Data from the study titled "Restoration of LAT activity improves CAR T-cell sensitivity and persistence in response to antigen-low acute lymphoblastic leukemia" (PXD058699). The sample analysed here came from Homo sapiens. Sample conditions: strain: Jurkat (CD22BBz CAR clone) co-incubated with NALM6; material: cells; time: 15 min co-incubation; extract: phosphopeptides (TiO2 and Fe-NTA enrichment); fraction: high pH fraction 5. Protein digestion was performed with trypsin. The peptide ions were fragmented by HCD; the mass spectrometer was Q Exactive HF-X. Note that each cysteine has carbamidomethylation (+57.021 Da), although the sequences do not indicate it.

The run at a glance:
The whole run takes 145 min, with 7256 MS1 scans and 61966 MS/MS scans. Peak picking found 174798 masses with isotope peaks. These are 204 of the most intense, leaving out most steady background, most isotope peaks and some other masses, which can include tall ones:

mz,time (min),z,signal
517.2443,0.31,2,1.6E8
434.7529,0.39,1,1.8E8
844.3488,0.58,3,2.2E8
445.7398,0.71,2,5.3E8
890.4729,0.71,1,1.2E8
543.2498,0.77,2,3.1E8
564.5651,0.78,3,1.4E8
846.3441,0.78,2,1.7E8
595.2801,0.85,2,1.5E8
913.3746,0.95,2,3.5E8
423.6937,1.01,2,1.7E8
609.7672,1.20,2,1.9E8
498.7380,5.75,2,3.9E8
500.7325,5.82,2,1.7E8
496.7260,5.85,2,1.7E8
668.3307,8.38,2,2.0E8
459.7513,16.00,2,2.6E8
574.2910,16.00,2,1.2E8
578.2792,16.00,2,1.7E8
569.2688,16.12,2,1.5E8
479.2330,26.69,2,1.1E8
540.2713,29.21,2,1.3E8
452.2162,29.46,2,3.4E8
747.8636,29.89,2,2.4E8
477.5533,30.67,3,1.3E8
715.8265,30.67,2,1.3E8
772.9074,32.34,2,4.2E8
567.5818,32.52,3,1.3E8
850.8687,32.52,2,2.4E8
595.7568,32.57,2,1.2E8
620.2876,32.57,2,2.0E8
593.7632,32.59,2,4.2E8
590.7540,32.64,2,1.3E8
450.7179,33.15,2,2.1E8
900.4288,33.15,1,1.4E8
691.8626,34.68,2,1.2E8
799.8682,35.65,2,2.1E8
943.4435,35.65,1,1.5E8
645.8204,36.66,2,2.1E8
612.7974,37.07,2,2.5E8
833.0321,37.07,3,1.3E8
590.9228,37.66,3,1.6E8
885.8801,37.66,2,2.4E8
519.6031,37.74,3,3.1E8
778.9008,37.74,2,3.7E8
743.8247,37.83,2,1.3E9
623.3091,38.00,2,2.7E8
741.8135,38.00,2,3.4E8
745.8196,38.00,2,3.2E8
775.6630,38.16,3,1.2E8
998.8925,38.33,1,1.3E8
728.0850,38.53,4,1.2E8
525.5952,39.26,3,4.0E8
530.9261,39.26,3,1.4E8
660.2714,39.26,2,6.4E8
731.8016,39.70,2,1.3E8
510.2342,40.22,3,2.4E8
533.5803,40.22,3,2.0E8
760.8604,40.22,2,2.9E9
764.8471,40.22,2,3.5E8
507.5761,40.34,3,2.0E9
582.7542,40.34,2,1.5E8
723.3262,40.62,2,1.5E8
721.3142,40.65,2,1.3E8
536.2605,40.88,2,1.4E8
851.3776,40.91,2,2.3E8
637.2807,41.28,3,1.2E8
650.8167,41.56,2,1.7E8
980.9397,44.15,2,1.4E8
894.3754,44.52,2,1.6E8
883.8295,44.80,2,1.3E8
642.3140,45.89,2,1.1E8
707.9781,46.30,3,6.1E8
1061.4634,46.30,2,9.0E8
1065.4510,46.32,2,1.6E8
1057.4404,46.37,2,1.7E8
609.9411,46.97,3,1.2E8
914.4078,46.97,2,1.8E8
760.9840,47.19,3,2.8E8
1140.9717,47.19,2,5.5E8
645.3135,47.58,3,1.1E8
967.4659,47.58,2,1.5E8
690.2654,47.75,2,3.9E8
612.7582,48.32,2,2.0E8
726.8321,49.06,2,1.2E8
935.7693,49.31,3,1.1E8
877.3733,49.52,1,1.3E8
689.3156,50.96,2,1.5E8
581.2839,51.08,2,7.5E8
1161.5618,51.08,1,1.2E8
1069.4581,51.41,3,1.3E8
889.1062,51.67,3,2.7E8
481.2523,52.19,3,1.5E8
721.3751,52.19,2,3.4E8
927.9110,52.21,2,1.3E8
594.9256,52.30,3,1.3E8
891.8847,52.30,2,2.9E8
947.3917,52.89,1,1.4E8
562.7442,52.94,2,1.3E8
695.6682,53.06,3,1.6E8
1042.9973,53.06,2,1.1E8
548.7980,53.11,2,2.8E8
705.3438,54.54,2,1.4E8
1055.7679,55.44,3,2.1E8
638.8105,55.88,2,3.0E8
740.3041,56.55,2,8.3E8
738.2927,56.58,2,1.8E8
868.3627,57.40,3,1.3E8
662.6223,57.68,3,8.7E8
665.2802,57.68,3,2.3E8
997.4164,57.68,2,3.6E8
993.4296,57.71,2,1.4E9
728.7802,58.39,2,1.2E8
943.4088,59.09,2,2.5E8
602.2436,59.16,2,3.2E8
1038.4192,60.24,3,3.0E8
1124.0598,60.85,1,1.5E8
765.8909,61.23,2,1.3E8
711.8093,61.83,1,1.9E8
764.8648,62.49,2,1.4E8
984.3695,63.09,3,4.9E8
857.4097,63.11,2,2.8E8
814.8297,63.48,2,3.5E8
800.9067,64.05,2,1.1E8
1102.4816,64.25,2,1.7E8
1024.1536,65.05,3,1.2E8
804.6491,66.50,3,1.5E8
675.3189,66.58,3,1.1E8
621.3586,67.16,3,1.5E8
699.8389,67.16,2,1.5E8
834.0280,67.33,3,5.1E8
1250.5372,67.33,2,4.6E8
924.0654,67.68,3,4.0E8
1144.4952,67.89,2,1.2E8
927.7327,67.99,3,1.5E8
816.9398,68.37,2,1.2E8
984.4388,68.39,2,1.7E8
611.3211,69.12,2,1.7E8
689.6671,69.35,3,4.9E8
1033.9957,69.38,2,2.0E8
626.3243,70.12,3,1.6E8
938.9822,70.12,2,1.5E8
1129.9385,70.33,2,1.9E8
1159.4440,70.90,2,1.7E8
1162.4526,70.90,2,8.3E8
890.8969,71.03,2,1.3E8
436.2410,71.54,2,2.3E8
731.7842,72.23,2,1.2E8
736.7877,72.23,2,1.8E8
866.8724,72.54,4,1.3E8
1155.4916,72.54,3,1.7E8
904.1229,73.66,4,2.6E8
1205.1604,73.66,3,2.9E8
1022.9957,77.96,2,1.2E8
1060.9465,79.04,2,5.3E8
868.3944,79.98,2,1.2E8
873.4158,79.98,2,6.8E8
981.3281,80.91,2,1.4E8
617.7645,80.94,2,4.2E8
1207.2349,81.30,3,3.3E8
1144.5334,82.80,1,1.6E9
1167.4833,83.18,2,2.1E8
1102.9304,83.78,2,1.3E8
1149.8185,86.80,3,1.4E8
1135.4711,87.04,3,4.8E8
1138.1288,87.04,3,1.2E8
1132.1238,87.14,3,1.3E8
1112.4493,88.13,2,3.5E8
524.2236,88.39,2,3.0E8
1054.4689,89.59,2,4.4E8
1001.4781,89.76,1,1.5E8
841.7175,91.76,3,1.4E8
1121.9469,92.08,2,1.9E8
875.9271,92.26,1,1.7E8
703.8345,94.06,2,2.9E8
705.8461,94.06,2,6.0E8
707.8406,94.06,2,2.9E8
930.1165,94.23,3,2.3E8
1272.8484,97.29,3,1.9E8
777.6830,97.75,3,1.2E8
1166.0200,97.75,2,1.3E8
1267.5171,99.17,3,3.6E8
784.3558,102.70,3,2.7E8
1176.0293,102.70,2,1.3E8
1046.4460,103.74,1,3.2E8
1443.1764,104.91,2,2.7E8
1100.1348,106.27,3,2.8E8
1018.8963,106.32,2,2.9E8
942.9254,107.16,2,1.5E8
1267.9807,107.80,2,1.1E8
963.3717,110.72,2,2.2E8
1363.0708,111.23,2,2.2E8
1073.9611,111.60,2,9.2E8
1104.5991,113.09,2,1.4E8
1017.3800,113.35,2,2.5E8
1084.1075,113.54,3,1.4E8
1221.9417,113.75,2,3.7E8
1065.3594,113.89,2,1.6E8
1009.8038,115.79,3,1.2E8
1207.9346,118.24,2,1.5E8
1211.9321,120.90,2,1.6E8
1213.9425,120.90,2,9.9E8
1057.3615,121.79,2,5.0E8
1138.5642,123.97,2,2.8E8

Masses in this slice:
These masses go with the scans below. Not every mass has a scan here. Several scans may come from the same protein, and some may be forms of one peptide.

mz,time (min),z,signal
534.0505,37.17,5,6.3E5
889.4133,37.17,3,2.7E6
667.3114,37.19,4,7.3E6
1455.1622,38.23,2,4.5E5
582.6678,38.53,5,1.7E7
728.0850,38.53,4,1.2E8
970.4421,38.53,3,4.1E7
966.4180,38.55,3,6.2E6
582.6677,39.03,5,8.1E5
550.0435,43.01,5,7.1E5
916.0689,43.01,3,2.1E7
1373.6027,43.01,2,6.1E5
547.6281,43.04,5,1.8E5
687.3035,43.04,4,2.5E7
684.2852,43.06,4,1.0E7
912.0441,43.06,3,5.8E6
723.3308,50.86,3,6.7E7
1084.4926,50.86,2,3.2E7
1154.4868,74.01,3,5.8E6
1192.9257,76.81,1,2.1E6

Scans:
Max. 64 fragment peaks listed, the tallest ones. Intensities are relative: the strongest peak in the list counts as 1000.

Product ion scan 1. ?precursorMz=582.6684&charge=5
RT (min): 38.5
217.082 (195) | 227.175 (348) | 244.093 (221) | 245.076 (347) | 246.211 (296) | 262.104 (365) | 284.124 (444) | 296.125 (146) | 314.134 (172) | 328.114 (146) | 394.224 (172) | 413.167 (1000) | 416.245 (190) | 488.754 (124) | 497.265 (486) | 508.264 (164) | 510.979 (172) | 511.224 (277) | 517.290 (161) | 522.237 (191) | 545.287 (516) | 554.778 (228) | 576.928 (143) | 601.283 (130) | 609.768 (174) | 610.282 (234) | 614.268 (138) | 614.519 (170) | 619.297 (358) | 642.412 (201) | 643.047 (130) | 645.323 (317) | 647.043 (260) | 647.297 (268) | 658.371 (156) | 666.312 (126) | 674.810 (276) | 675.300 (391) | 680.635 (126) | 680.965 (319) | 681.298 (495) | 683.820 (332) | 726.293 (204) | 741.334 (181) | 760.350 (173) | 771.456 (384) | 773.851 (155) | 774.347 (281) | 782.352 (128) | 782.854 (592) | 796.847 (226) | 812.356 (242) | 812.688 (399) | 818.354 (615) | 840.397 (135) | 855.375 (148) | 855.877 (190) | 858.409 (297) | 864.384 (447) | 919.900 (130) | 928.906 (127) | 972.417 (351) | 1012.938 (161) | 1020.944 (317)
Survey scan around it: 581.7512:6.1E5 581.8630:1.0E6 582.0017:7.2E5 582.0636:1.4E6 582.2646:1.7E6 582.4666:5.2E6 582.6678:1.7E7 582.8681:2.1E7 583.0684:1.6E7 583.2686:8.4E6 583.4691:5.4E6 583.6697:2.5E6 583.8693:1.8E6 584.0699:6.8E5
Best candidate: LLK(+4)PGEEPSEYT(ph)DEEDTK(+4)DHNK(+4)QD
Estimated confidence: 0.98
Lower-ranked matches: none in contention
Source protein: Membrane-associated progesterone receptor component 2 (PGRMC2, O15173)
Peak assignments: 413.17 = int PGEE; 782.85 = y13-H3PO4^2; 497.27 = y8^2; 864.38 = y14-H3PO4^2; 284.12 = int PGE; 675.30 = y11-NH3^2; 771.46 = b7; 262.10 = y2; 619.30 = y10^2; 972.42 = y16-H3PO4^2; 227.18 = b2; 245.08 = y2-NH3; 683.82 = y11^2; 1020.94 = y17-H3PO4^2; 645.32 = y5; 246.21 = int LK(+4); 674.81 = y11-H2O^2; 554.78 = y9^2; 244.09 = y2-H2O; 642.41 = b6; 217.08 = int SE; 416.25 = int K(+4)PGE; 741.33 = y12^2; 760.35 = y6; 314.13 = int EPS; 394.22 = y3; 508.26 = y4; 296.13 = int EPS-H2O; 928.91 = y15-H3PO4^2; 488.75 = y8-NH3^2

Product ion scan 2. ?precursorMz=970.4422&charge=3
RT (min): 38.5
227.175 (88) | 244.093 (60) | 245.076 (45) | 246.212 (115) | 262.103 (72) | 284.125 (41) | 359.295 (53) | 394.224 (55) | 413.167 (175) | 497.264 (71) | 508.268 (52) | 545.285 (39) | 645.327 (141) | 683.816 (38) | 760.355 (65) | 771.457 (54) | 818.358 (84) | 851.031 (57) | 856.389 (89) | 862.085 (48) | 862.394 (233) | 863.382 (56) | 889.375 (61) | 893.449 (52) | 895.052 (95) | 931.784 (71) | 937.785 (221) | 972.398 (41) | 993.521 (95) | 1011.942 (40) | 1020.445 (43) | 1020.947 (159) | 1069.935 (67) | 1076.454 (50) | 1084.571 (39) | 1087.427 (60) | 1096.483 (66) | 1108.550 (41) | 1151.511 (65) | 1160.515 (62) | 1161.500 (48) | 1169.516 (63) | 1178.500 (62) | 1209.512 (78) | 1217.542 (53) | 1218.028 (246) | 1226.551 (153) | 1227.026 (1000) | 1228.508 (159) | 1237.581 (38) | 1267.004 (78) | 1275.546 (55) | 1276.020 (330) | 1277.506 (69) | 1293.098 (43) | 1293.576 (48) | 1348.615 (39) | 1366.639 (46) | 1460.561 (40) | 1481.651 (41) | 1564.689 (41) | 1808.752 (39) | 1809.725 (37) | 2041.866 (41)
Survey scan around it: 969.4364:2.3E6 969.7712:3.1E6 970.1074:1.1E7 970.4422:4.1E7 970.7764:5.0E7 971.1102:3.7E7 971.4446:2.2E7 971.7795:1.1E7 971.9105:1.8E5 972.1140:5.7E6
Same neutral mass as scan 1, at another charge and at about the same time. Shared peaks include scan 1's b7, y2, y3, y4, y5, y6, y8^2 and y11^2.
Best candidate: LLK(+4)PGEEPSEYT(ph)DEEDTK(+4)DHNK(+4)QD
Estimated confidence: 0.70
Lower-ranked matches: LLK(+4)PGEEPS(ph)EYTDEEDTK(+4)DHNK(+4)QD (prob. 0.30)
Positional isomers that this scan does not fully resolve.
Source protein: Membrane-associated progesterone receptor component 2 (PGRMC2, O15173)
Peak assignments under the best match: 1227.03 = y21-H3PO4^2; 1276.02 = y21^2; 937.79 = parent-H3PO4^3; 413.17 = int PGEE; 1020.95 = y17-H3PO4^2; 645.33 = y5; 246.21 = int LK(+4); 895.05 = y22^3; 993.52 = y8; 227.18 = b2; 1267.00 = y21-H2O^2; 262.10 = y2; 497.26 = y8^2; 1069.94 = y17^2; 760.36 = y6; 1178.50 = y20-H3PO4^2; 244.09 = y2-H2O; 394.22 = y3; 771.46 = b7; 359.30 = b3; 508.27 = y4; 1366.64 = y11; 245.08 = y2-NH3; 1293.10 = y22-H3PO4^2; 1108.55 = y9; 1564.69 = y13-H3PO4; 284.13 = int PGE; 1481.65 = y12; 1348.62 = y11-H2O; 1084.57 = b10; 683.82 = y11^2; 1237.58 = y10

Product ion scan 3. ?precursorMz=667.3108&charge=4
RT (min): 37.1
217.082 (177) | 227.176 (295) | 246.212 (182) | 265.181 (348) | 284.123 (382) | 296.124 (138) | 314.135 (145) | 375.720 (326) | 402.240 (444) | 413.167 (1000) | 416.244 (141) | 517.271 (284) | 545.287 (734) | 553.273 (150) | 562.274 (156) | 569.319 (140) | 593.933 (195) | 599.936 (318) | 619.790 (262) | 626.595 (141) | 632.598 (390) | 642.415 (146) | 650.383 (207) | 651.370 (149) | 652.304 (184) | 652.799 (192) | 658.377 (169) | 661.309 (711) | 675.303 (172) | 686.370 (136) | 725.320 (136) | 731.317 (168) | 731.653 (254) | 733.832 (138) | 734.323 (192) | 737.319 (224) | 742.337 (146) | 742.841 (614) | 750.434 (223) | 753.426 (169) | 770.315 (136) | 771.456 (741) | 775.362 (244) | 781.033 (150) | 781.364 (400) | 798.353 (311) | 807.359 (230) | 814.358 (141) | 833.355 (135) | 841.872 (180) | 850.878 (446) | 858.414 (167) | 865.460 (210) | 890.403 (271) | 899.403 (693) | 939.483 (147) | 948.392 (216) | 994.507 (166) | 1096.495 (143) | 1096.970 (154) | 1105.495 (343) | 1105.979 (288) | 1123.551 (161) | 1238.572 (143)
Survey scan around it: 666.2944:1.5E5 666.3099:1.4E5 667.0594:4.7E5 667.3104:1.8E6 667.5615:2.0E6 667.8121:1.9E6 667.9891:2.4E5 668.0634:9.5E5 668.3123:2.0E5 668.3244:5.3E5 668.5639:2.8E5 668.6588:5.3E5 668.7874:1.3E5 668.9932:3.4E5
Compared with scan 1, the neutral mass is about 243.09 Da lighter. Shared peaks include scan 1's b2, b6 and b7. Moved by the same mass, divided by the ion's charge: scan 1's y5 to 402.24 (y3 here), y6 to 517.27 (y4 here), y8^2 to 375.72 (y6^2 here), y11^2 to 562.27 (y9^2 here), y12^2 to 619.79 (y10^2 here).
Best candidate: LLK(+4)PGEEPSEYT(ph)DEEDTK(+4)DHNK(+4)
Estimated confidence: 0.99
Lower-ranked matches: none in contention
Source protein: Membrane-associated progesterone receptor component 2 (PGRMC2, O15173)
Peak assignments: 413.17 = int PGEE; 771.46 = b7; 661.31 = y11-H3PO4^2; 899.40 = y15-H3PO4^2; 742.84 = y12-H3PO4^2; 850.88 = y14-H3PO4^2; 402.24 = y3; 632.60 = y15^3; 284.12 = int PGE; 265.18 = y2; 1105.50 = y19-H3PO4^2; 375.72 = y6^2; 227.18 = b2; 517.27 = y4; 619.79 = y10^2; 807.36 = y13-H3PO4^2; 750.43 = y6; 948.39 = y15^2; 865.46 = y7; 246.21 = int LK(+4); 217.08 = int SE; 994.51 = y8; 1123.55 = y9; 562.27 = y9^2; 553.27 = y9-H2O^2; 642.42 = b6; 314.14 = int EPS; 1238.57 = y10; 416.24 = int K(+4)PGE; 296.12 = int EPS-H2O

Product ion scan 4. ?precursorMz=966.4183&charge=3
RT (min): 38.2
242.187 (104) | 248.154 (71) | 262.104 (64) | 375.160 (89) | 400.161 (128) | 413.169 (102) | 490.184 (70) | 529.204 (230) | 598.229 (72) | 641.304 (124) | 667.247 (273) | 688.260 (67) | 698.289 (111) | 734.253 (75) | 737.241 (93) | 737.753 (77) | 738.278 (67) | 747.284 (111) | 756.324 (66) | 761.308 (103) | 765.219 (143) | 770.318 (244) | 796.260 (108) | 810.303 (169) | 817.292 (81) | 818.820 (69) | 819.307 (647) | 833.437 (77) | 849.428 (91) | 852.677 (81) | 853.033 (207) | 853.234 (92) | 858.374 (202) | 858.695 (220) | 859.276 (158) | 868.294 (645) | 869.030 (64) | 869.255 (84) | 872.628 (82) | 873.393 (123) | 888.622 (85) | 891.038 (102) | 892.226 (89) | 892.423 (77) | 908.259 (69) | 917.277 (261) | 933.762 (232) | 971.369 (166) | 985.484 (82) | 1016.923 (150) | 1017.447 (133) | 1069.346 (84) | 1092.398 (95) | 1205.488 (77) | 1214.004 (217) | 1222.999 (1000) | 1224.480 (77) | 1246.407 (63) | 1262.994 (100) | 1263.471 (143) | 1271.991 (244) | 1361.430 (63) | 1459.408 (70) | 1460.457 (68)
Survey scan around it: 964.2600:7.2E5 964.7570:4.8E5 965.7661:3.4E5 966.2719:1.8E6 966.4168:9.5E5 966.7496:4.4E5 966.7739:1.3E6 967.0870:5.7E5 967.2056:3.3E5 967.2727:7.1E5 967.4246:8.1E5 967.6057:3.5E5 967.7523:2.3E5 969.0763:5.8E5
Best candidate: LLKPGEEPS(ph)EYTDEEDTKDHNKQD
Estimated confidence: 0.50
Lower-ranked matches: LLKPGEEPSEYT(ph)DEEDTKDHNKQD (prob. 0.30); LLKPGEEPSEYTDEEDT(ph)KDHNKQD (prob. 0.05)
Positional isomers that this scan does not fully resolve.
Source protein: Membrane-associated progesterone receptor component 2 (PGRMC2, O15173)
Peak assignments under the best match: 1223.00 = y21-H3PO4^2; 1271.99 = y21^2; 933.76 = parent-H3PO4^3; 1016.92 = y17-H3PO4^2; 1263.47 = y21-NH3^2; 641.30 = y5; 413.17 = int PGEE; 1262.99 = y21-H2O^2; 985.48 = y8; 756.32 = y6; 262.10 = y2

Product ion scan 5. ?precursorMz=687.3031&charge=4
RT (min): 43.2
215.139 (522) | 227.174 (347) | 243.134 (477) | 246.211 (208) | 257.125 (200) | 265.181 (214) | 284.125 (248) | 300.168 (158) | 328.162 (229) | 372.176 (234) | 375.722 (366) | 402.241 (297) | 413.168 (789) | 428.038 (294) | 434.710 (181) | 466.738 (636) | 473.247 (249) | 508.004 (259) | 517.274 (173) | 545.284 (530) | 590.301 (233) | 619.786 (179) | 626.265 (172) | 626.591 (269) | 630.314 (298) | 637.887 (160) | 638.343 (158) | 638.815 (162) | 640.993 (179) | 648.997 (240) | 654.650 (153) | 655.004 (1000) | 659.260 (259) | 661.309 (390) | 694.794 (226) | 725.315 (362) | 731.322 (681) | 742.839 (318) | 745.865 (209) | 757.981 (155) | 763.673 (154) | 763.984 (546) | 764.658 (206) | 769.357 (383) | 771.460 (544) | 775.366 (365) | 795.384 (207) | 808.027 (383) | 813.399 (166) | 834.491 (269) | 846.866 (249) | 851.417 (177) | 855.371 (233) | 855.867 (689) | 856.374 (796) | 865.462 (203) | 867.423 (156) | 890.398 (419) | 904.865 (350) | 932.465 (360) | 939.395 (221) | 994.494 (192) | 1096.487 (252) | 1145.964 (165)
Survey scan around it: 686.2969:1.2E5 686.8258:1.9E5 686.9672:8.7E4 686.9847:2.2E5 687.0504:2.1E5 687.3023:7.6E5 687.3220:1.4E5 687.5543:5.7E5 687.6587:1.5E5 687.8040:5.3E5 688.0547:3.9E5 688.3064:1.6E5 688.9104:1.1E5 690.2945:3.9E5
Against scan 3, the neutral mass is about 79.97 Da heavier. Recurring here: that scan's b7, y2, y3, y4, y6^2, y7, y8 and y10^2. Shifted by that mass, divided by the ion's charge: scan 3's y15^3 to 659.26.
Best candidate: LLK(+4)PGEEPS(ph)EYT(ph)DEEDTK(+4)DHNK(+4)
Estimated confidence: 0.90
Lower-ranked matches: none in contention
Source protein: Membrane-associated progesterone receptor component 2 (PGRMC2, O15173)
Peak assignments: 771.46 = b7; 661.31 = y11-H3PO4^2; 375.72 = y6^2; 227.17 = b2; 742.84 = y12-H3PO4^2; 402.24 = y3; 659.26 = y15^3; 939.40 = y15-H3PO4^2; 265.18 = y2; 865.46 = y7; 994.49 = y8; 619.79 = y10^2; 517.27 = y4

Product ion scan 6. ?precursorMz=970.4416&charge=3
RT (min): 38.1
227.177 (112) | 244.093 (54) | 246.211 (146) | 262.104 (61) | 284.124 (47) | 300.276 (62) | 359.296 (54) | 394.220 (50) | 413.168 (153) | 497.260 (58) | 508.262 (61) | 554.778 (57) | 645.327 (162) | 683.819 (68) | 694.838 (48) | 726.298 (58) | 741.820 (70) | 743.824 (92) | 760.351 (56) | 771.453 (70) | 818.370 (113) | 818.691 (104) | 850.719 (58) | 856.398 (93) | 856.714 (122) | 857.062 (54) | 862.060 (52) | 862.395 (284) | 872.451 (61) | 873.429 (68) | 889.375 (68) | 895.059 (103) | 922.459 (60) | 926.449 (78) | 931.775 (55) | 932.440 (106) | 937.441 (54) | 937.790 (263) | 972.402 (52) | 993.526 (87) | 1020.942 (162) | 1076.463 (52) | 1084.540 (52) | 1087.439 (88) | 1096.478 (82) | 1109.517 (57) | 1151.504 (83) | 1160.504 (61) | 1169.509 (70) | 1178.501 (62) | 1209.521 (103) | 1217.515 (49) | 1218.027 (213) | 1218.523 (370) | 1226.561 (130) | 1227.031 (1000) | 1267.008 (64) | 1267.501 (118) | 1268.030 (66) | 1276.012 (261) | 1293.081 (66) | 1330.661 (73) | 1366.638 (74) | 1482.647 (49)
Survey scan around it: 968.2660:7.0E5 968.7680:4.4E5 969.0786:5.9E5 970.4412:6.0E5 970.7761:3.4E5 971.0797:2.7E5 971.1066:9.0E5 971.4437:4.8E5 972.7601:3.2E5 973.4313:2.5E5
Same neutral mass as scan 1, in a different charge state and at about the same time. A modification may sit on another residue here, which would move the fragments between the two sites. Shared peaks include scan 1's y2, y3, y4, y5, y6, y8^2, y9^2 and y11^2.
Best candidate: LLK(+4)PGEEPS(ph)EYTDEEDTK(+4)DHNK(+4)QD
Estimated confidence: 0.70
Lower-ranked matches: LLK(+4)PGEEPSEYT(ph)DEEDTK(+4)DHNK(+4)QD (prob. 0.30)
Positional isomers that this scan does not fully resolve.
Source protein: Membrane-associated progesterone receptor component 2 (PGRMC2, O15173)
Peak assignments under the best match: 1227.03 = y21-H3PO4^2; 937.79 = parent-H3PO4^3; 1276.01 = y21^2; 645.33 = y5; 1020.94 = y17-H3PO4^2; 413.17 = int PGEE; 246.21 = int LK(+4); 1267.50 = y21-NH3^2; 227.18 = b2; 993.53 = y8; 1366.64 = y11; 1330.66 = b12-H3PO4; 771.45 = b7; 683.82 = y11^2; 1293.08 = y22-H3PO4^2; 1267.01 = y21-H2O^2; 1178.50 = y20-H3PO4^2; 262.10 = y2; 508.26 = y4; 497.26 = y8^2; 554.78 = y9^2; 760.35 = y6; 244.09 = y2-H2O; 359.30 = b3; 394.22 = y3; 284.12 = int PGE

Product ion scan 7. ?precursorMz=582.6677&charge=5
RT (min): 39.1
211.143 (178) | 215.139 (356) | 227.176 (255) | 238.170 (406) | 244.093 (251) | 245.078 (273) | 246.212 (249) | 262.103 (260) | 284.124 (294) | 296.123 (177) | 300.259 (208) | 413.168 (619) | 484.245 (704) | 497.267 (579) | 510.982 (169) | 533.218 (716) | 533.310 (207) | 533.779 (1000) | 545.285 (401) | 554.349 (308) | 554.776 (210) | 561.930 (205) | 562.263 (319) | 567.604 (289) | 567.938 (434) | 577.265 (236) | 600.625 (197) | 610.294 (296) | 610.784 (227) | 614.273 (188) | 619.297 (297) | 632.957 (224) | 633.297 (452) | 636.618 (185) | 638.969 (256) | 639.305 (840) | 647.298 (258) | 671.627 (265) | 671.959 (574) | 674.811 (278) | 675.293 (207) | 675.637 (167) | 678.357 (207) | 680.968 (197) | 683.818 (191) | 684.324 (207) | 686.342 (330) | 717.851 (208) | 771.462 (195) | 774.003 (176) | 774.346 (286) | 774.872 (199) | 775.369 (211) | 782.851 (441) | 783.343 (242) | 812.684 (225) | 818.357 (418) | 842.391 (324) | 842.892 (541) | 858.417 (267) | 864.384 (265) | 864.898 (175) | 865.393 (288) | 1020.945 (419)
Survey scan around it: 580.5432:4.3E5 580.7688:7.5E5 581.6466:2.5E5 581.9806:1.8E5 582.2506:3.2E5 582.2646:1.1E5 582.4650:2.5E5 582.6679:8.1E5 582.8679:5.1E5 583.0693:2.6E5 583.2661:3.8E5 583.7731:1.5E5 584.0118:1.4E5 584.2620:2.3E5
Same precursor as scan 1. Recurring here: scan 1's b2, b7, y2, y8^2, y9^2, y10^2 and y11^2.
Best candidate: LLK(+4)PGEEPSEYT(ph)DEEDTK(+4)DHNK(+4)QD
Estimated confidence: 0.70
Lower-ranked matches: LLK(+4)PGEEPS(ph)EYTDEEDTK(+4)DHNK(+4)QD (prob. 0.05); LLK(+4)PGEEPSEYTDEEDT(ph)K(+4)DHNK(+4)QD (prob. 0.05)
Positional isomers that this scan does not fully resolve.
Source protein: Membrane-associated progesterone receptor component 2 (PGRMC2, O15173)
Peak assignments under the best match: 413.17 = int PGEE; 497.27 = y8^2; 782.85 = y13-H3PO4^2; 1020.95 = y17-H3PO4^2; 619.30 = y10^2; 610.29 = y10-H2O^2; 284.12 = int PGE; 674.81 = y11-H2O^2; 245.08 = y2-NH3; 864.38 = y14-H3PO4^2; 262.10 = y2; 227.18 = b2; 244.09 = y2-H2O; 610.78 = y10-NH3^2; 554.78 = y9^2; 684.32 = y11^2 isotope; 771.46 = b7; 683.82 = y11^2

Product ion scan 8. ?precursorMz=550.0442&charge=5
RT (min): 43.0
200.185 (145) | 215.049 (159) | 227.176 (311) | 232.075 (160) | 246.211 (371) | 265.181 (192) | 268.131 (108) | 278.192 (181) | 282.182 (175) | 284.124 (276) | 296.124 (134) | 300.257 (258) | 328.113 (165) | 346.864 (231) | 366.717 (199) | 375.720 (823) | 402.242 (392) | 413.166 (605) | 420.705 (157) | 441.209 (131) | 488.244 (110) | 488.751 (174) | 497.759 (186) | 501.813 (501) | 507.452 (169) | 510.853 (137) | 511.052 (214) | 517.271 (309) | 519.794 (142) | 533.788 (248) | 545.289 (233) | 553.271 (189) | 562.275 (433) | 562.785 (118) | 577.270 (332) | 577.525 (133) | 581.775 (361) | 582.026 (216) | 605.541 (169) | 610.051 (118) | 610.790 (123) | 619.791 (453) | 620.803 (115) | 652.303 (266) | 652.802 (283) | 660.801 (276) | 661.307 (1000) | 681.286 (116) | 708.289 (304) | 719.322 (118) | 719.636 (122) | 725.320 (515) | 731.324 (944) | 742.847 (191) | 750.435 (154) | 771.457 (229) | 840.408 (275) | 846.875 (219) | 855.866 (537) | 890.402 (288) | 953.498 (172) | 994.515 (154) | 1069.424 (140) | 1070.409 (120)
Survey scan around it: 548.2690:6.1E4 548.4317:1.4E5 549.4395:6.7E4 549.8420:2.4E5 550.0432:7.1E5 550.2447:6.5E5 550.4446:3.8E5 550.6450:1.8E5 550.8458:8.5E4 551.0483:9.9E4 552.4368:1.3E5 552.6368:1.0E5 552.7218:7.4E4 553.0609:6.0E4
Same neutral mass as scan 5, at another charge and at about the same time. Shared peaks include scan 5's b2, b7, y2, y3, y4, y6^2, y8 and y10^2.
Best candidate: LLK(+4)PGEEPS(ph)EYT(ph)DEEDTK(+4)DHNK(+4)
Estimated confidence: 0.85
Lower-ranked matches: LLK(+4)PGEEPS(ph)EYTDEEDT(ph)K(+4)DHNK(+4) (prob. 0.05); LLK(+4)PGEEPS(ph)EY(ph)TDEEDTK(+4)DHNK(+4) (prob. 0.05)
Positional isomers that this scan does not fully resolve.
Source protein: Membrane-associated progesterone receptor component 2 (PGRMC2, O15173)
Peak assignments under the best match: 661.31 = y11-H3PO4^2; 375.72 = y6^2; 413.17 = int PGEE; 619.79 = y10^2; 562.28 = y9^2; 402.24 = y3; 227.18 = b2; 517.27 = y4; 284.12 = int PGE; 533.79 = b10-H3PO4^2; 771.46 = b7; 366.72 = y6-H2O^2; 265.18 = y2; 742.85 = y12-H3PO4^2; 553.27 = y9-H2O^2; 497.76 = y8^2; 488.75 = y8-H2O^2; 750.44 = y6; 994.52 = y8; 610.79 = y10-H2O^2

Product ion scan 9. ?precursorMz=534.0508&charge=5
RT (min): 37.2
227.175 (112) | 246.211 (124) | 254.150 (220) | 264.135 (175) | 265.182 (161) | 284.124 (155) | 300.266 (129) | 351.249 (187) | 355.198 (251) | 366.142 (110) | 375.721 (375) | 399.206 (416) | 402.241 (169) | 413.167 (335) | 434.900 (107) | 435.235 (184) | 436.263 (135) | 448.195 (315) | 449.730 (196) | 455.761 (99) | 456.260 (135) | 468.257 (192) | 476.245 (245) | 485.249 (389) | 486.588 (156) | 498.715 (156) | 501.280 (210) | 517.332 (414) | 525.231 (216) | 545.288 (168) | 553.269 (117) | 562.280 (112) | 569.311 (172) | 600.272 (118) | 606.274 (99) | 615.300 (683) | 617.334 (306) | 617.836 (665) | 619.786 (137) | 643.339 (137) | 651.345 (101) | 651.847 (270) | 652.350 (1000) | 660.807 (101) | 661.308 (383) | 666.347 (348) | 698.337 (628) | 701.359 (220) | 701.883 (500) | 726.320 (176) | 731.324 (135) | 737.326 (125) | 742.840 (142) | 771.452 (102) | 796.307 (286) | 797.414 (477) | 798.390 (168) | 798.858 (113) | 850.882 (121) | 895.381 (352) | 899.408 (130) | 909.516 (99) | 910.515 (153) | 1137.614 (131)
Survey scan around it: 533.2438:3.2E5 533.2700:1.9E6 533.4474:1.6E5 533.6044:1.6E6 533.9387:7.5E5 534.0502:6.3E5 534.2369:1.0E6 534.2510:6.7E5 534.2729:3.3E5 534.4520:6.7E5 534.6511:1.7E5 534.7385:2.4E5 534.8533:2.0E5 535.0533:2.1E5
The same neutral mass as scan 3, in a different charge state and at about the same time. Shared peaks include that scan's b2, b7, y2, y3, y6^2, y9^2 and y10^2.
Best candidate: LLK(+4)PGEEPSEYT(ph)DEEDTK(+4)DHNK(+4)
Estimated confidence: 0.60
Lower-ranked matches: LLK(+4)PGEEPSEYTDEEDT(ph)K(+4)DHNK(+4) (prob. 0.10)
Positional isomers that this scan does not fully resolve.
Source protein: Membrane-associated progesterone receptor component 2 (PGRMC2, O15173), if the peptide is right
Peak assignments under the best match: 661.31 = y11-H3PO4^2; 375.72 = y6^2; 402.24 = y3; 265.18 = y2; 742.84 = y12-H3PO4^2; 619.79 = y10^2; 899.41 = y15-H3PO4^2; 850.88 = y14-H3PO4^2; 553.27 = y9-H2O^2; 227.18 = b2; 562.28 = y9^2; 771.45 = b7

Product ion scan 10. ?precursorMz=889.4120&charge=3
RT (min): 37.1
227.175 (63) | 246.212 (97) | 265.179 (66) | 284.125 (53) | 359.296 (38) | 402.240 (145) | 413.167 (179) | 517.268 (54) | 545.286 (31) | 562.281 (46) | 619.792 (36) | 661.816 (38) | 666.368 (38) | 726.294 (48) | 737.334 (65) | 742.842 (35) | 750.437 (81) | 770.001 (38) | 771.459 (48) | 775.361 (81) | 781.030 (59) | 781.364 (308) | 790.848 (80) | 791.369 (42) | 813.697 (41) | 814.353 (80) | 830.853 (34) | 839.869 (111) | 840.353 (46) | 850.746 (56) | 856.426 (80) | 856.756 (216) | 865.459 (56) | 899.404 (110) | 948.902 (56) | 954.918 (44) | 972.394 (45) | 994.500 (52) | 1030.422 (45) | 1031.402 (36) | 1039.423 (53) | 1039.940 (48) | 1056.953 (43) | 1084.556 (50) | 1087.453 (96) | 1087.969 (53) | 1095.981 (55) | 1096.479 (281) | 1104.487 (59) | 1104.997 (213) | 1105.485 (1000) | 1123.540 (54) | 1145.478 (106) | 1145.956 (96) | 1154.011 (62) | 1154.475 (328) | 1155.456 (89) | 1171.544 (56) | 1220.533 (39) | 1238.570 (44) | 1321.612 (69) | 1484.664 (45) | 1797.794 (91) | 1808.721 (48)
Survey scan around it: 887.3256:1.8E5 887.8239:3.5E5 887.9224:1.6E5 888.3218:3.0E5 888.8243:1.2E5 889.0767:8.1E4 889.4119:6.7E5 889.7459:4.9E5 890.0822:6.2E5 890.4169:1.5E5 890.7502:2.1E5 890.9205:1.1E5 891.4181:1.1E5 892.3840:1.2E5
Same neutral mass as scan 3, at another charge and at about the same time. The peaks in common include scan 3's y4, y6, y7, y8, y9, y9^2, y10 and y10^2.
Best candidate: LLK(+4)PGEEPSEYT(ph)DEEDTK(+4)DHNK(+4)
Estimated confidence: 0.95
Lower-ranked matches: none in contention
Source protein: Membrane-associated progesterone receptor component 2 (PGRMC2, O15173)
Peak assignments: 1105.49 = y19-H3PO4^2; 1154.48 = y19^2; 856.76 = parent-H3PO4^3; 413.17 = int PGEE; 402.24 = y3; 899.40 = y15-H3PO4^2; 1145.48 = y19-H2O^2; 246.21 = int LK(+4); 1145.96 = y19-NH3^2; 1797.79 = y15-H3PO4; 750.44 = y6; 1321.61 = y11-H3PO4; 265.18 = y2; 227.18 = b2; 1171.54 = y20-H3PO4^2; 865.46 = y7; 1123.54 = y9; 517.27 = y4; 284.13 = int PGE; 994.50 = y8; 771.46 = b7; 562.28 = y9^2; 1484.66 = y12-H3PO4; 1238.57 = y10; 1056.95 = y18-H3PO4^2; 1220.53 = y20^2; 359.30 = b3; 619.79 = y10^2; 742.84 = y12-H3PO4^2

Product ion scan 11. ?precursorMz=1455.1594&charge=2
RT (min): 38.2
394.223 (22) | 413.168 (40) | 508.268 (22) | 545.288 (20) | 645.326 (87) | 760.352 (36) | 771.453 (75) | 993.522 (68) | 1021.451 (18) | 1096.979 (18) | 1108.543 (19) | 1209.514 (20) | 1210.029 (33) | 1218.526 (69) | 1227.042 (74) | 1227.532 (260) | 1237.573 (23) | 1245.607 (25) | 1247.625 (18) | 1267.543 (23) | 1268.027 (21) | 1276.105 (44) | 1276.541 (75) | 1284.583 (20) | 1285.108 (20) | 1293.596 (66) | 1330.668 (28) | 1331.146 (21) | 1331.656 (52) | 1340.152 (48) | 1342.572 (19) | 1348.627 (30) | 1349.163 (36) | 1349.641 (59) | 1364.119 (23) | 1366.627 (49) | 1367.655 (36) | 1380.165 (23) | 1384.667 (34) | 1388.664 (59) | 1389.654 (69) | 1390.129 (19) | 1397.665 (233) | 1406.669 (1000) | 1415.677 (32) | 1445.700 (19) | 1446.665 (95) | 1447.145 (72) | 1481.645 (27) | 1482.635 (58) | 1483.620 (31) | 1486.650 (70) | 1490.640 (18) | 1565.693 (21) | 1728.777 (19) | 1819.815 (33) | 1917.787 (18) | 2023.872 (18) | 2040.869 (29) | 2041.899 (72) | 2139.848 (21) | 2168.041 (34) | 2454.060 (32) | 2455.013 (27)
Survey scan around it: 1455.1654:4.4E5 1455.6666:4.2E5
The same neutral mass as scan 1, in a different charge state and at about the same time. The peaks in common include scan 1's b7, y3, y4, y5 and y6.
Best candidate: LLK(+4)PGEEPSEYT(ph)DEEDTK(+4)DHNK(+4)QD
Estimated confidence: 0.55
Lower-ranked matches: LLK(+4)PGEEPS(ph)EYTDEEDTK(+4)DHNK(+4)QD (prob. 0.40)
Positional isomers that this scan does not fully resolve.
Source protein: Membrane-associated progesterone receptor component 2 (PGRMC2, O15173)
Peak assignments under the best match: 1446.67 = parent-NH3^2; 645.33 = y5; 771.45 = b7; 1227.04 = y21-H3PO4^2; 993.52 = y8; 1388.66 = b23^2; 1349.64 = y23-H3PO4^2; 1366.63 = y11; 413.17 = int PGEE; 760.35 = y6; 1348.63 = y11-H2O; 2040.87 = y17-H3PO4; 1330.67 = b12-H3PO4; 1481.65 = y12; 1237.57 = y10; 508.27 = y4; 394.22 = y3; 1445.70 = b13-H3PO4; 1108.54 = y9; 1390.13 = y23-NH3^2; 1247.63 = b11

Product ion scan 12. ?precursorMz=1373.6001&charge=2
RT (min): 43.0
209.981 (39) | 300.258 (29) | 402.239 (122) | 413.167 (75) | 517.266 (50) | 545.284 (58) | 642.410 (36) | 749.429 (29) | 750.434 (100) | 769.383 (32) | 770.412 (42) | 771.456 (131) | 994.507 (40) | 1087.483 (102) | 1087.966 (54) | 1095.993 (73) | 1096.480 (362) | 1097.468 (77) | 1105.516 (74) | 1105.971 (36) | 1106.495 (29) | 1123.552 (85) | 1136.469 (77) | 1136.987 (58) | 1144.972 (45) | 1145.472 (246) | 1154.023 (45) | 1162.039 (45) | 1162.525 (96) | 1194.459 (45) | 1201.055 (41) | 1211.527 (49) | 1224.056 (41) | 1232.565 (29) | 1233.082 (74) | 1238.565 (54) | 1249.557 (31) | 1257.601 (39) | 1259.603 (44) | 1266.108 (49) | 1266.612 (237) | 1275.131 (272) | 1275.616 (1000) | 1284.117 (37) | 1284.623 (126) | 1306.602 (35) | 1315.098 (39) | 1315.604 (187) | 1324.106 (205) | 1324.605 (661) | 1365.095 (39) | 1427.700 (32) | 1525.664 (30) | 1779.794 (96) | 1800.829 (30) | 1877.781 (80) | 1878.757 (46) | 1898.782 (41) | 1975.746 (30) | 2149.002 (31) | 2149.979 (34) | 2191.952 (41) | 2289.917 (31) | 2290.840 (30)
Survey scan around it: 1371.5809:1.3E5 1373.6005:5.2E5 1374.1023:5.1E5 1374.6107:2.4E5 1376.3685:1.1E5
Same neutral mass as scan 8, in a different charge state and at about the same time. Recurring here: that scan's b7, y3, y4, y6 and y8.
Best candidate: LLK(+4)PGEEPS(ph)EYT(ph)DEEDTK(+4)DHNK(+4)
Estimated confidence: 0.60
Lower-ranked matches: LLK(+4)PGEEPS(ph)EY(ph)TDEEDTK(+4)DHNK(+4) (prob. 0.25); LLK(+4)PGEEPSEY(ph)T(ph)DEEDTK(+4)DHNK(+4) (prob. 0.15)
Positional isomers that this scan does not fully resolve.
Source protein: Membrane-associated progesterone receptor component 2 (PGRMC2, O15173)
Peak assignments under the best match: 1324.61 = parent-H3PO4^2; 1145.47 = y19-H3PO4^2; 771.46 = b7; 402.24 = y3; 750.43 = y6; 1123.55 = y9; 1877.78 = y15-H3PO4; 413.17 = int PGEE; 1238.57 = y10; 517.27 = y4; 1211.53 = y20-H3PO4^2; 1194.46 = y19^2; 1898.78 = b16-H3PO4; 994.51 = y8; 1365.10 = parent-NH3^2; 642.41 = b6; 2289.92 = y19-H3PO4; 1249.56 = b21-H3PO4^2; 1525.66 = b13-H3PO4; 1975.75 = y15; 2290.84 = y18

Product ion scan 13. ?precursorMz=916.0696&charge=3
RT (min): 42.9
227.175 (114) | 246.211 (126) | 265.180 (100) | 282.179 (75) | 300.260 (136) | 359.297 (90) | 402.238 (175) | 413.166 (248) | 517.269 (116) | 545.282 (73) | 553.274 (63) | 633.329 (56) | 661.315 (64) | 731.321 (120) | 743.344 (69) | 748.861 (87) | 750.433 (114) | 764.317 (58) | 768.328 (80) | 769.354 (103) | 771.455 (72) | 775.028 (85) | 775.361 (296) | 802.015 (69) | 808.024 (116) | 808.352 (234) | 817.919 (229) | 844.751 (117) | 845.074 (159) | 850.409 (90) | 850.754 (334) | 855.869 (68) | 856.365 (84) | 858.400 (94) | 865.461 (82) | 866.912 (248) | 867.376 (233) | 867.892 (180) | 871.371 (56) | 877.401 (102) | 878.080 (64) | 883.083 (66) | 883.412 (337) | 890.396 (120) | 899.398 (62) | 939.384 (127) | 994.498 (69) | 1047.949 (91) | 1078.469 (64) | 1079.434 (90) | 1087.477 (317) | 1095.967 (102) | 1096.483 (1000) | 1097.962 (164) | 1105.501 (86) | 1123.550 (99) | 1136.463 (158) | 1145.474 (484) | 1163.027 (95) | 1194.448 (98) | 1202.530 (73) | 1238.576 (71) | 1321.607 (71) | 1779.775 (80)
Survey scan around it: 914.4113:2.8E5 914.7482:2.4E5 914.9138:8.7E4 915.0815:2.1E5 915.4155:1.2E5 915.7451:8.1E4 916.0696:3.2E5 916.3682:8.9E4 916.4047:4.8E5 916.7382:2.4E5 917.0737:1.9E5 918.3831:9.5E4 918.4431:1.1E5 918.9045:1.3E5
Same neutral mass as scan 8, at another charge and at about the same time. The peaks in common include scan 8's b2, b7, y2, y3, y4, y6 and y8.
Best candidate: LLK(+4)PGEEPS(ph)EYT(ph)DEEDTK(+4)DHNK(+4)
Estimated confidence: 0.90
Lower-ranked matches: LLK(+4)PGEEPS(ph)EY(ph)TDEEDTK(+4)DHNK(+4) (prob. 0.05)
Positional isomers that this scan does not fully resolve.
Source protein: Membrane-associated progesterone receptor component 2 (PGRMC2, O15173)
Peak assignments under the best match: 1145.47 = y19-H3PO4^2; 883.41 = parent-H3PO4^3; 413.17 = int PGEE; 402.24 = y3; 939.38 = y15-H3PO4^2; 517.27 = y4; 227.18 = b2; 750.43 = y6; 265.18 = y2; 1123.55 = y9; 1194.45 = y19^2; 359.30 = b3; 856.37 = y13^2; 865.46 = y7; 771.46 = b7; 1321.61 = y11-H3PO4; 1238.58 = y10; 994.50 = y8; 661.32 = y11-H3PO4^2; 553.27 = y9-H2O^2

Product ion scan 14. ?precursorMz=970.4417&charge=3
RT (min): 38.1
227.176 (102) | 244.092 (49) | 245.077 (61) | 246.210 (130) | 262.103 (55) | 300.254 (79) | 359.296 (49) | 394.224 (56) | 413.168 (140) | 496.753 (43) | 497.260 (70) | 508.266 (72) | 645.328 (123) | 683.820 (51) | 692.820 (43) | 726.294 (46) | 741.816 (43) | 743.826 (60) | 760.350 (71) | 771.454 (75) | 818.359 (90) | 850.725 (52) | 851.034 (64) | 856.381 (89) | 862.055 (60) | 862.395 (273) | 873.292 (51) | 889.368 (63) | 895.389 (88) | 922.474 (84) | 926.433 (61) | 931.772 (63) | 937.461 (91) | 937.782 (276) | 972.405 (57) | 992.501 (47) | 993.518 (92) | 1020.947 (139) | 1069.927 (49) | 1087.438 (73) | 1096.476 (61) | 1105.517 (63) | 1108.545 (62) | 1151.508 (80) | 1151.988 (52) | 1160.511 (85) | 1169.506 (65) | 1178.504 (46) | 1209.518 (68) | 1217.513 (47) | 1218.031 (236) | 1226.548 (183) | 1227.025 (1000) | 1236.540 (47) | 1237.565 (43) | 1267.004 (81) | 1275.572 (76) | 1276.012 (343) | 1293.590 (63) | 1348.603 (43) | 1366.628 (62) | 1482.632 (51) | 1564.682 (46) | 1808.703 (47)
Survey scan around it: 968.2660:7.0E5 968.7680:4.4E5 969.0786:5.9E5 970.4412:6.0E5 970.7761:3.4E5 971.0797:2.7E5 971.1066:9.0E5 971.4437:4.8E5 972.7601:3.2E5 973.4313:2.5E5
The same neutral mass as scan 1, in a different charge state and at about the same time. A modification may sit on another residue here, which would move the fragments between the two sites. Shared peaks include that scan's b7, y2, y3, y4, y5, y6, y8^2 and y11^2.
Best candidate: LLK(+4)PGEEPS(ph)EYTDEEDTK(+4)DHNK(+4)QD
Estimated confidence: 0.50
Lower-ranked matches: LLK(+4)PGEEPSEYT(ph)DEEDTK(+4)DHNK(+4)QD (prob. 0.45)
Positional isomers that this scan does not fully resolve.
Source protein: Membrane-associated progesterone receptor component 2 (PGRMC2, O15173)
Peak assignments under the best match: 1227.03 = y21-H3PO4^2; 1276.01 = y21^2; 937.78 = parent-H3PO4^3; 413.17 = int PGEE; 1020.95 = y17-H3PO4^2; 246.21 = int LK(+4); 645.33 = y5; 227.18 = b2; 993.52 = y8; 1267.00 = y21-H2O^2; 771.45 = b7; 508.27 = y4; 760.35 = y6; 497.26 = y8^2; 1108.55 = y9; 1366.63 = y11; 245.08 = y2-NH3; 394.22 = y3; 262.10 = y2; 683.82 = y11^2; 244.09 = y2-H2O; 359.30 = b3; 1069.93 = y17^2; 1564.68 = y13-H2O; 1178.50 = y20-H3PO4^2

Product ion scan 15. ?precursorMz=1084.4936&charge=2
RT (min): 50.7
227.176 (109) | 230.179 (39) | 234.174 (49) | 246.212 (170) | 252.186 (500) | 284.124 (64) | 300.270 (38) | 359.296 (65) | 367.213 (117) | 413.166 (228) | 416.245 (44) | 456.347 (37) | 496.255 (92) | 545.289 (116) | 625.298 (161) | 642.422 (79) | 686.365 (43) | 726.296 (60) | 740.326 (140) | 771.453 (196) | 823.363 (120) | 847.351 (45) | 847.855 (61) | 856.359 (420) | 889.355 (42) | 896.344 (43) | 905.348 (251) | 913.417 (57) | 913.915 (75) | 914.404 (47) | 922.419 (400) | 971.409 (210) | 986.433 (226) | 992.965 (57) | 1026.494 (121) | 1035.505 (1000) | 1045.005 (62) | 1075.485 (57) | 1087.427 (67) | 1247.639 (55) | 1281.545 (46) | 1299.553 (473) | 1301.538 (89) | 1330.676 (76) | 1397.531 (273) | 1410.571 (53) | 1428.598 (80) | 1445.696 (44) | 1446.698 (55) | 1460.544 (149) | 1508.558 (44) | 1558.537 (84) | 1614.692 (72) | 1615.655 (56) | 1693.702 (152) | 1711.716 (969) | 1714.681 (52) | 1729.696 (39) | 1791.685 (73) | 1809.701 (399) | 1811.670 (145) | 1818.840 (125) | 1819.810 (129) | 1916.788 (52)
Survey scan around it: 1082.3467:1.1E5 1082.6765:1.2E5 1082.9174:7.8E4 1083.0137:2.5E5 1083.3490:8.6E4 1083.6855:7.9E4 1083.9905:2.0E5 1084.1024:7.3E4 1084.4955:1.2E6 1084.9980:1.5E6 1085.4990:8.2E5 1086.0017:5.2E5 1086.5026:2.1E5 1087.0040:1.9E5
Relative to scan 3, the neutral mass is about 498.24 Da lighter. Recurring here: scan 3's b2 and b7. Moved by the same mass: scan 3's y6 to 252.19 (y2 here), y7 to 367.21 (y3 here), y8 to 496.26 (y4 here), y9 to 625.30 (y5 here), y10 to 740.33 (y6 here).
Best candidate: LLK(+4)PGEEPSEYT(ph)DEEDTK(+4)
Estimated confidence: 0.98
Lower-ranked matches: none in contention
Source protein: Membrane-associated progesterone receptor component 2 (PGRMC2, O15173)
Peak assignments: 1035.51 = parent-H3PO4^2; 1711.72 = y15-H3PO4; 252.19 = y2; 1299.55 = y11-H3PO4; 856.36 = y15-H3PO4^2; 922.42 = y16-H3PO4^2; 1809.70 = y15; 1397.53 = y11; 905.35 = y15^2; 413.17 = int PGEE; 986.43 = y8-H3PO4; 971.41 = y16^2; 771.45 = b7; 246.21 = int LK(+4); 625.30 = y5; 740.33 = y6; 823.36 = y7-H3PO4; 367.21 = y3; 227.18 = b2; 496.26 = y4; 1428.60 = y12-H3PO4; 1330.68 = b12-H3PO4; 1791.69 = y15-H2O; 359.30 = b3; 284.12 = int PGE; 1075.49 = parent-H2O^2; 1247.64 = b11; 1916.79 = b16; 234.17 = y2-H2O; 416.25 = int K(+4)PGE; 1508.56 = y12-H2O; 896.34 = y15-H2O^2; 230.18 = int K(+4)P; 456.35 = b4

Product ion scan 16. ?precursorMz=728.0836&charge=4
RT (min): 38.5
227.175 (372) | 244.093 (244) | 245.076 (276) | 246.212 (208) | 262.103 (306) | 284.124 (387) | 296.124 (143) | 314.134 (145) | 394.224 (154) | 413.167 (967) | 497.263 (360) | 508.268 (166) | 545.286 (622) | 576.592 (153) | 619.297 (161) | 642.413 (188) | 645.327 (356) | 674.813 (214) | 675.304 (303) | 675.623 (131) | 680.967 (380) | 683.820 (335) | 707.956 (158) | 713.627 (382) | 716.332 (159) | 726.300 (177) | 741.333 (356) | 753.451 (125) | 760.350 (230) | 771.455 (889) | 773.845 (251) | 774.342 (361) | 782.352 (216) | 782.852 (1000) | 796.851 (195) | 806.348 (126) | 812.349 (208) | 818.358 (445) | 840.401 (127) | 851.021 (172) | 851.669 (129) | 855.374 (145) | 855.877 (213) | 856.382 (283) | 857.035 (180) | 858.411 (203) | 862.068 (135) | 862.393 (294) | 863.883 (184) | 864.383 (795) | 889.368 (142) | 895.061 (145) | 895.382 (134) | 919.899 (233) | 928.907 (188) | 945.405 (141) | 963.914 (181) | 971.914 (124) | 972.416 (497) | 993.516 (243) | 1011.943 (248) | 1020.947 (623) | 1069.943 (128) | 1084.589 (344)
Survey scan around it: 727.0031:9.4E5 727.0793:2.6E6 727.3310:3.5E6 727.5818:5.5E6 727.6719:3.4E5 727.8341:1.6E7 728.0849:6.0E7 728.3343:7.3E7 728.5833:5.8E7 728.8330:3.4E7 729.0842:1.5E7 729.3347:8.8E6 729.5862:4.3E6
The same neutral mass as scan 1, in a different charge state and at about the same time. Recurring here: scan 1's y3, y4, y5, y6, y8^2, y10^2, y11^2 and y12^2.
Best candidate: LLK(+4)PGEEPSEYT(ph)DEEDTK(+4)DHNK(+4)QD
Estimated confidence: 0.99
Lower-ranked matches: none in contention
Source protein: Membrane-associated progesterone receptor component 2 (PGRMC2, O15173)
Peak assignments: 782.85 = y13-H3PO4^2; 413.17 = int PGEE; 771.46 = b7; 864.38 = y14-H3PO4^2; 1020.95 = y17-H3PO4^2; 972.42 = y16-H3PO4^2; 284.12 = int PGE; 713.63 = y17^3; 227.18 = b2; 497.26 = y8^2; 645.33 = y5; 741.33 = y12^2; 1084.59 = b10; 683.82 = y11^2; 262.10 = y2; 675.30 = y11-NH3^2; 245.08 = y2-NH3; 244.09 = y2-H2O; 993.52 = y8; 760.35 = y6; 674.81 = y11-H2O^2; 246.21 = int LK(+4); 928.91 = y15-H3PO4^2; 642.41 = b6; 851.02 = y21^3; 508.27 = y4; 619.30 = y10^2; 394.22 = y3; 895.06 = y22^3; 314.13 = int EPS; 296.12 = int EPS-H2O; 1069.94 = y17^2; 753.45 = b7-H2O

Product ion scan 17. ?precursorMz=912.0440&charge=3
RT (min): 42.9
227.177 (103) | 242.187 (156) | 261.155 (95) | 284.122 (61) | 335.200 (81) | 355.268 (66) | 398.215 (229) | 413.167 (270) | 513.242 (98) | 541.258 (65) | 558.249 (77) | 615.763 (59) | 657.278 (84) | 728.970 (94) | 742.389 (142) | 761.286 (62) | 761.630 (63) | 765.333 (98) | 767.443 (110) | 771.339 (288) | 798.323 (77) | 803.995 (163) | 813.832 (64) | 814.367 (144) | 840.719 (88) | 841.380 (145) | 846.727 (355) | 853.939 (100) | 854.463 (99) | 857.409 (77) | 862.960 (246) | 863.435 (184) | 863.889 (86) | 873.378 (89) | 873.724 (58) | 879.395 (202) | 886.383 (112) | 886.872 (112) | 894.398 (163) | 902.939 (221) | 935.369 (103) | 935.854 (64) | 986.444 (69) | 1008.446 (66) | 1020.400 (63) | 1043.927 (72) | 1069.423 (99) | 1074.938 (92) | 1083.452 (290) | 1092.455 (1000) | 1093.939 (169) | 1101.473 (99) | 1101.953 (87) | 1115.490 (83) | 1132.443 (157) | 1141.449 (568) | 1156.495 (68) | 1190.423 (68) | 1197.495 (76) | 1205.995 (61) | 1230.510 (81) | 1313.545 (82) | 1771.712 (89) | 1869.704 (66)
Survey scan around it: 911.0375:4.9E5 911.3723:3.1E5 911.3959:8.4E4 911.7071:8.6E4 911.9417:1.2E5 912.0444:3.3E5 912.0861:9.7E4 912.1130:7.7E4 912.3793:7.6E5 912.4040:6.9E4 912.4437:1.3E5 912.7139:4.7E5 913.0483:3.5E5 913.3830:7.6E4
Best candidate: LLKPGEEPS(ph)EYT(ph)DEEDTKDHNK
Estimated confidence: 0.95
Lower-ranked matches: none in contention
Source protein: Membrane-associated progesterone receptor component 2 (PGRMC2, O15173)
Peak assignments: 1141.45 = y19-H3PO4^2; 413.17 = int PGEE; 398.22 = y3; 879.40 = parent-H3PO4^3; 742.39 = y6; 767.44 = b7; 227.18 = b2; 935.37 = y15-H3PO4^2; 513.24 = y4; 261.16 = y2; 657.28 = y11-H3PO4^2; 1115.49 = y9; 1313.55 = y11-H3PO4; 1230.51 = y10; 558.25 = y9^2; 857.41 = y7; 986.44 = y8; 1190.42 = y19^2; 355.27 = b3; 1869.70 = y15-H3PO4; 284.12 = int PGE; 615.76 = y10^2

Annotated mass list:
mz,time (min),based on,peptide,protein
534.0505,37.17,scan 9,LLK(+4)PGEEPSEYT(ph)DEEDTK(+4)DHNK(+4) (uncertain),"PGRMC2, if the peptide is right"
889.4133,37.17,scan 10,LLK(+4)PGEEPSEYT(ph)DEEDTK(+4)DHNK(+4),PGRMC2
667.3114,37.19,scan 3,LLK(+4)PGEEPSEYT(ph)DEEDTK(+4)DHNK(+4),PGRMC2
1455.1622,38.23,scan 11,LLK(+4)PGEEPSEYT(ph)DEEDTK(+4)DHNK(+4)QD (site uncertain),PGRMC2
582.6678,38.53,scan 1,LLK(+4)PGEEPSEYT(ph)DEEDTK(+4)DHNK(+4)QD,PGRMC2
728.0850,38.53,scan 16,LLK(+4)PGEEPSEYT(ph)DEEDTK(+4)DHNK(+4)QD,PGRMC2
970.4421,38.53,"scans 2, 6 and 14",LLK(+4)PGEEPS(ph)EYTDEEDTK(+4)DHNK(+4)QD (site uncertain),PGRMC2
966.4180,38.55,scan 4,LLKPGEEPS(ph)EYTDEEDTKDHNKQD (site uncertain),PGRMC2
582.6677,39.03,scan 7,LLK(+4)PGEEPSEYT(ph)DEEDTK(+4)DHNK(+4)QD (site uncertain),PGRMC2
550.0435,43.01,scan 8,LLK(+4)PGEEPS(ph)EYT(ph)DEEDTK(+4)DHNK(+4) (site uncertain),PGRMC2
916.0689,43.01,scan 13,LLK(+4)PGEEPS(ph)EYT(ph)DEEDTK(+4)DHNK(+4) (site uncertain),PGRMC2
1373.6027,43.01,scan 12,LLK(+4)PGEEPS(ph)EYT(ph)DEEDTK(+4)DHNK(+4) (site uncertain),PGRMC2
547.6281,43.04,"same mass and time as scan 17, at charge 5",LLKPGEEPS(ph)EYT(ph)DEEDTKDHNK,PGRMC2
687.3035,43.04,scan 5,LLK(+4)PGEEPS(ph)EYT(ph)DEEDTK(+4)DHNK(+4),PGRMC2
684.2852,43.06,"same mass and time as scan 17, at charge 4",LLKPGEEPS(ph)EYT(ph)DEEDTKDHNK,PGRMC2
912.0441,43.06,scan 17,LLKPGEEPS(ph)EYT(ph)DEEDTKDHNK,PGRMC2
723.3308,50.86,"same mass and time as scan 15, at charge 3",LLK(+4)PGEEPSEYT(ph)DEEDTK(+4),PGRMC2
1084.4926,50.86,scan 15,LLK(+4)PGEEPSEYT(ph)DEEDTK(+4),PGRMC2
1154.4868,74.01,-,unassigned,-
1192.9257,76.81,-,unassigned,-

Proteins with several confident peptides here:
- Scans 1, 2, 3, 4, 5, 6, 7, 8, 10, 11, 12, 13, 14, 15, 16 and 17: 3 peptides of Membrane-associated progesterone receptor component 2 (PGRMC2, O15173). These scans cover residues 200-223 of its 223 residues. Scan 9 may belong here too.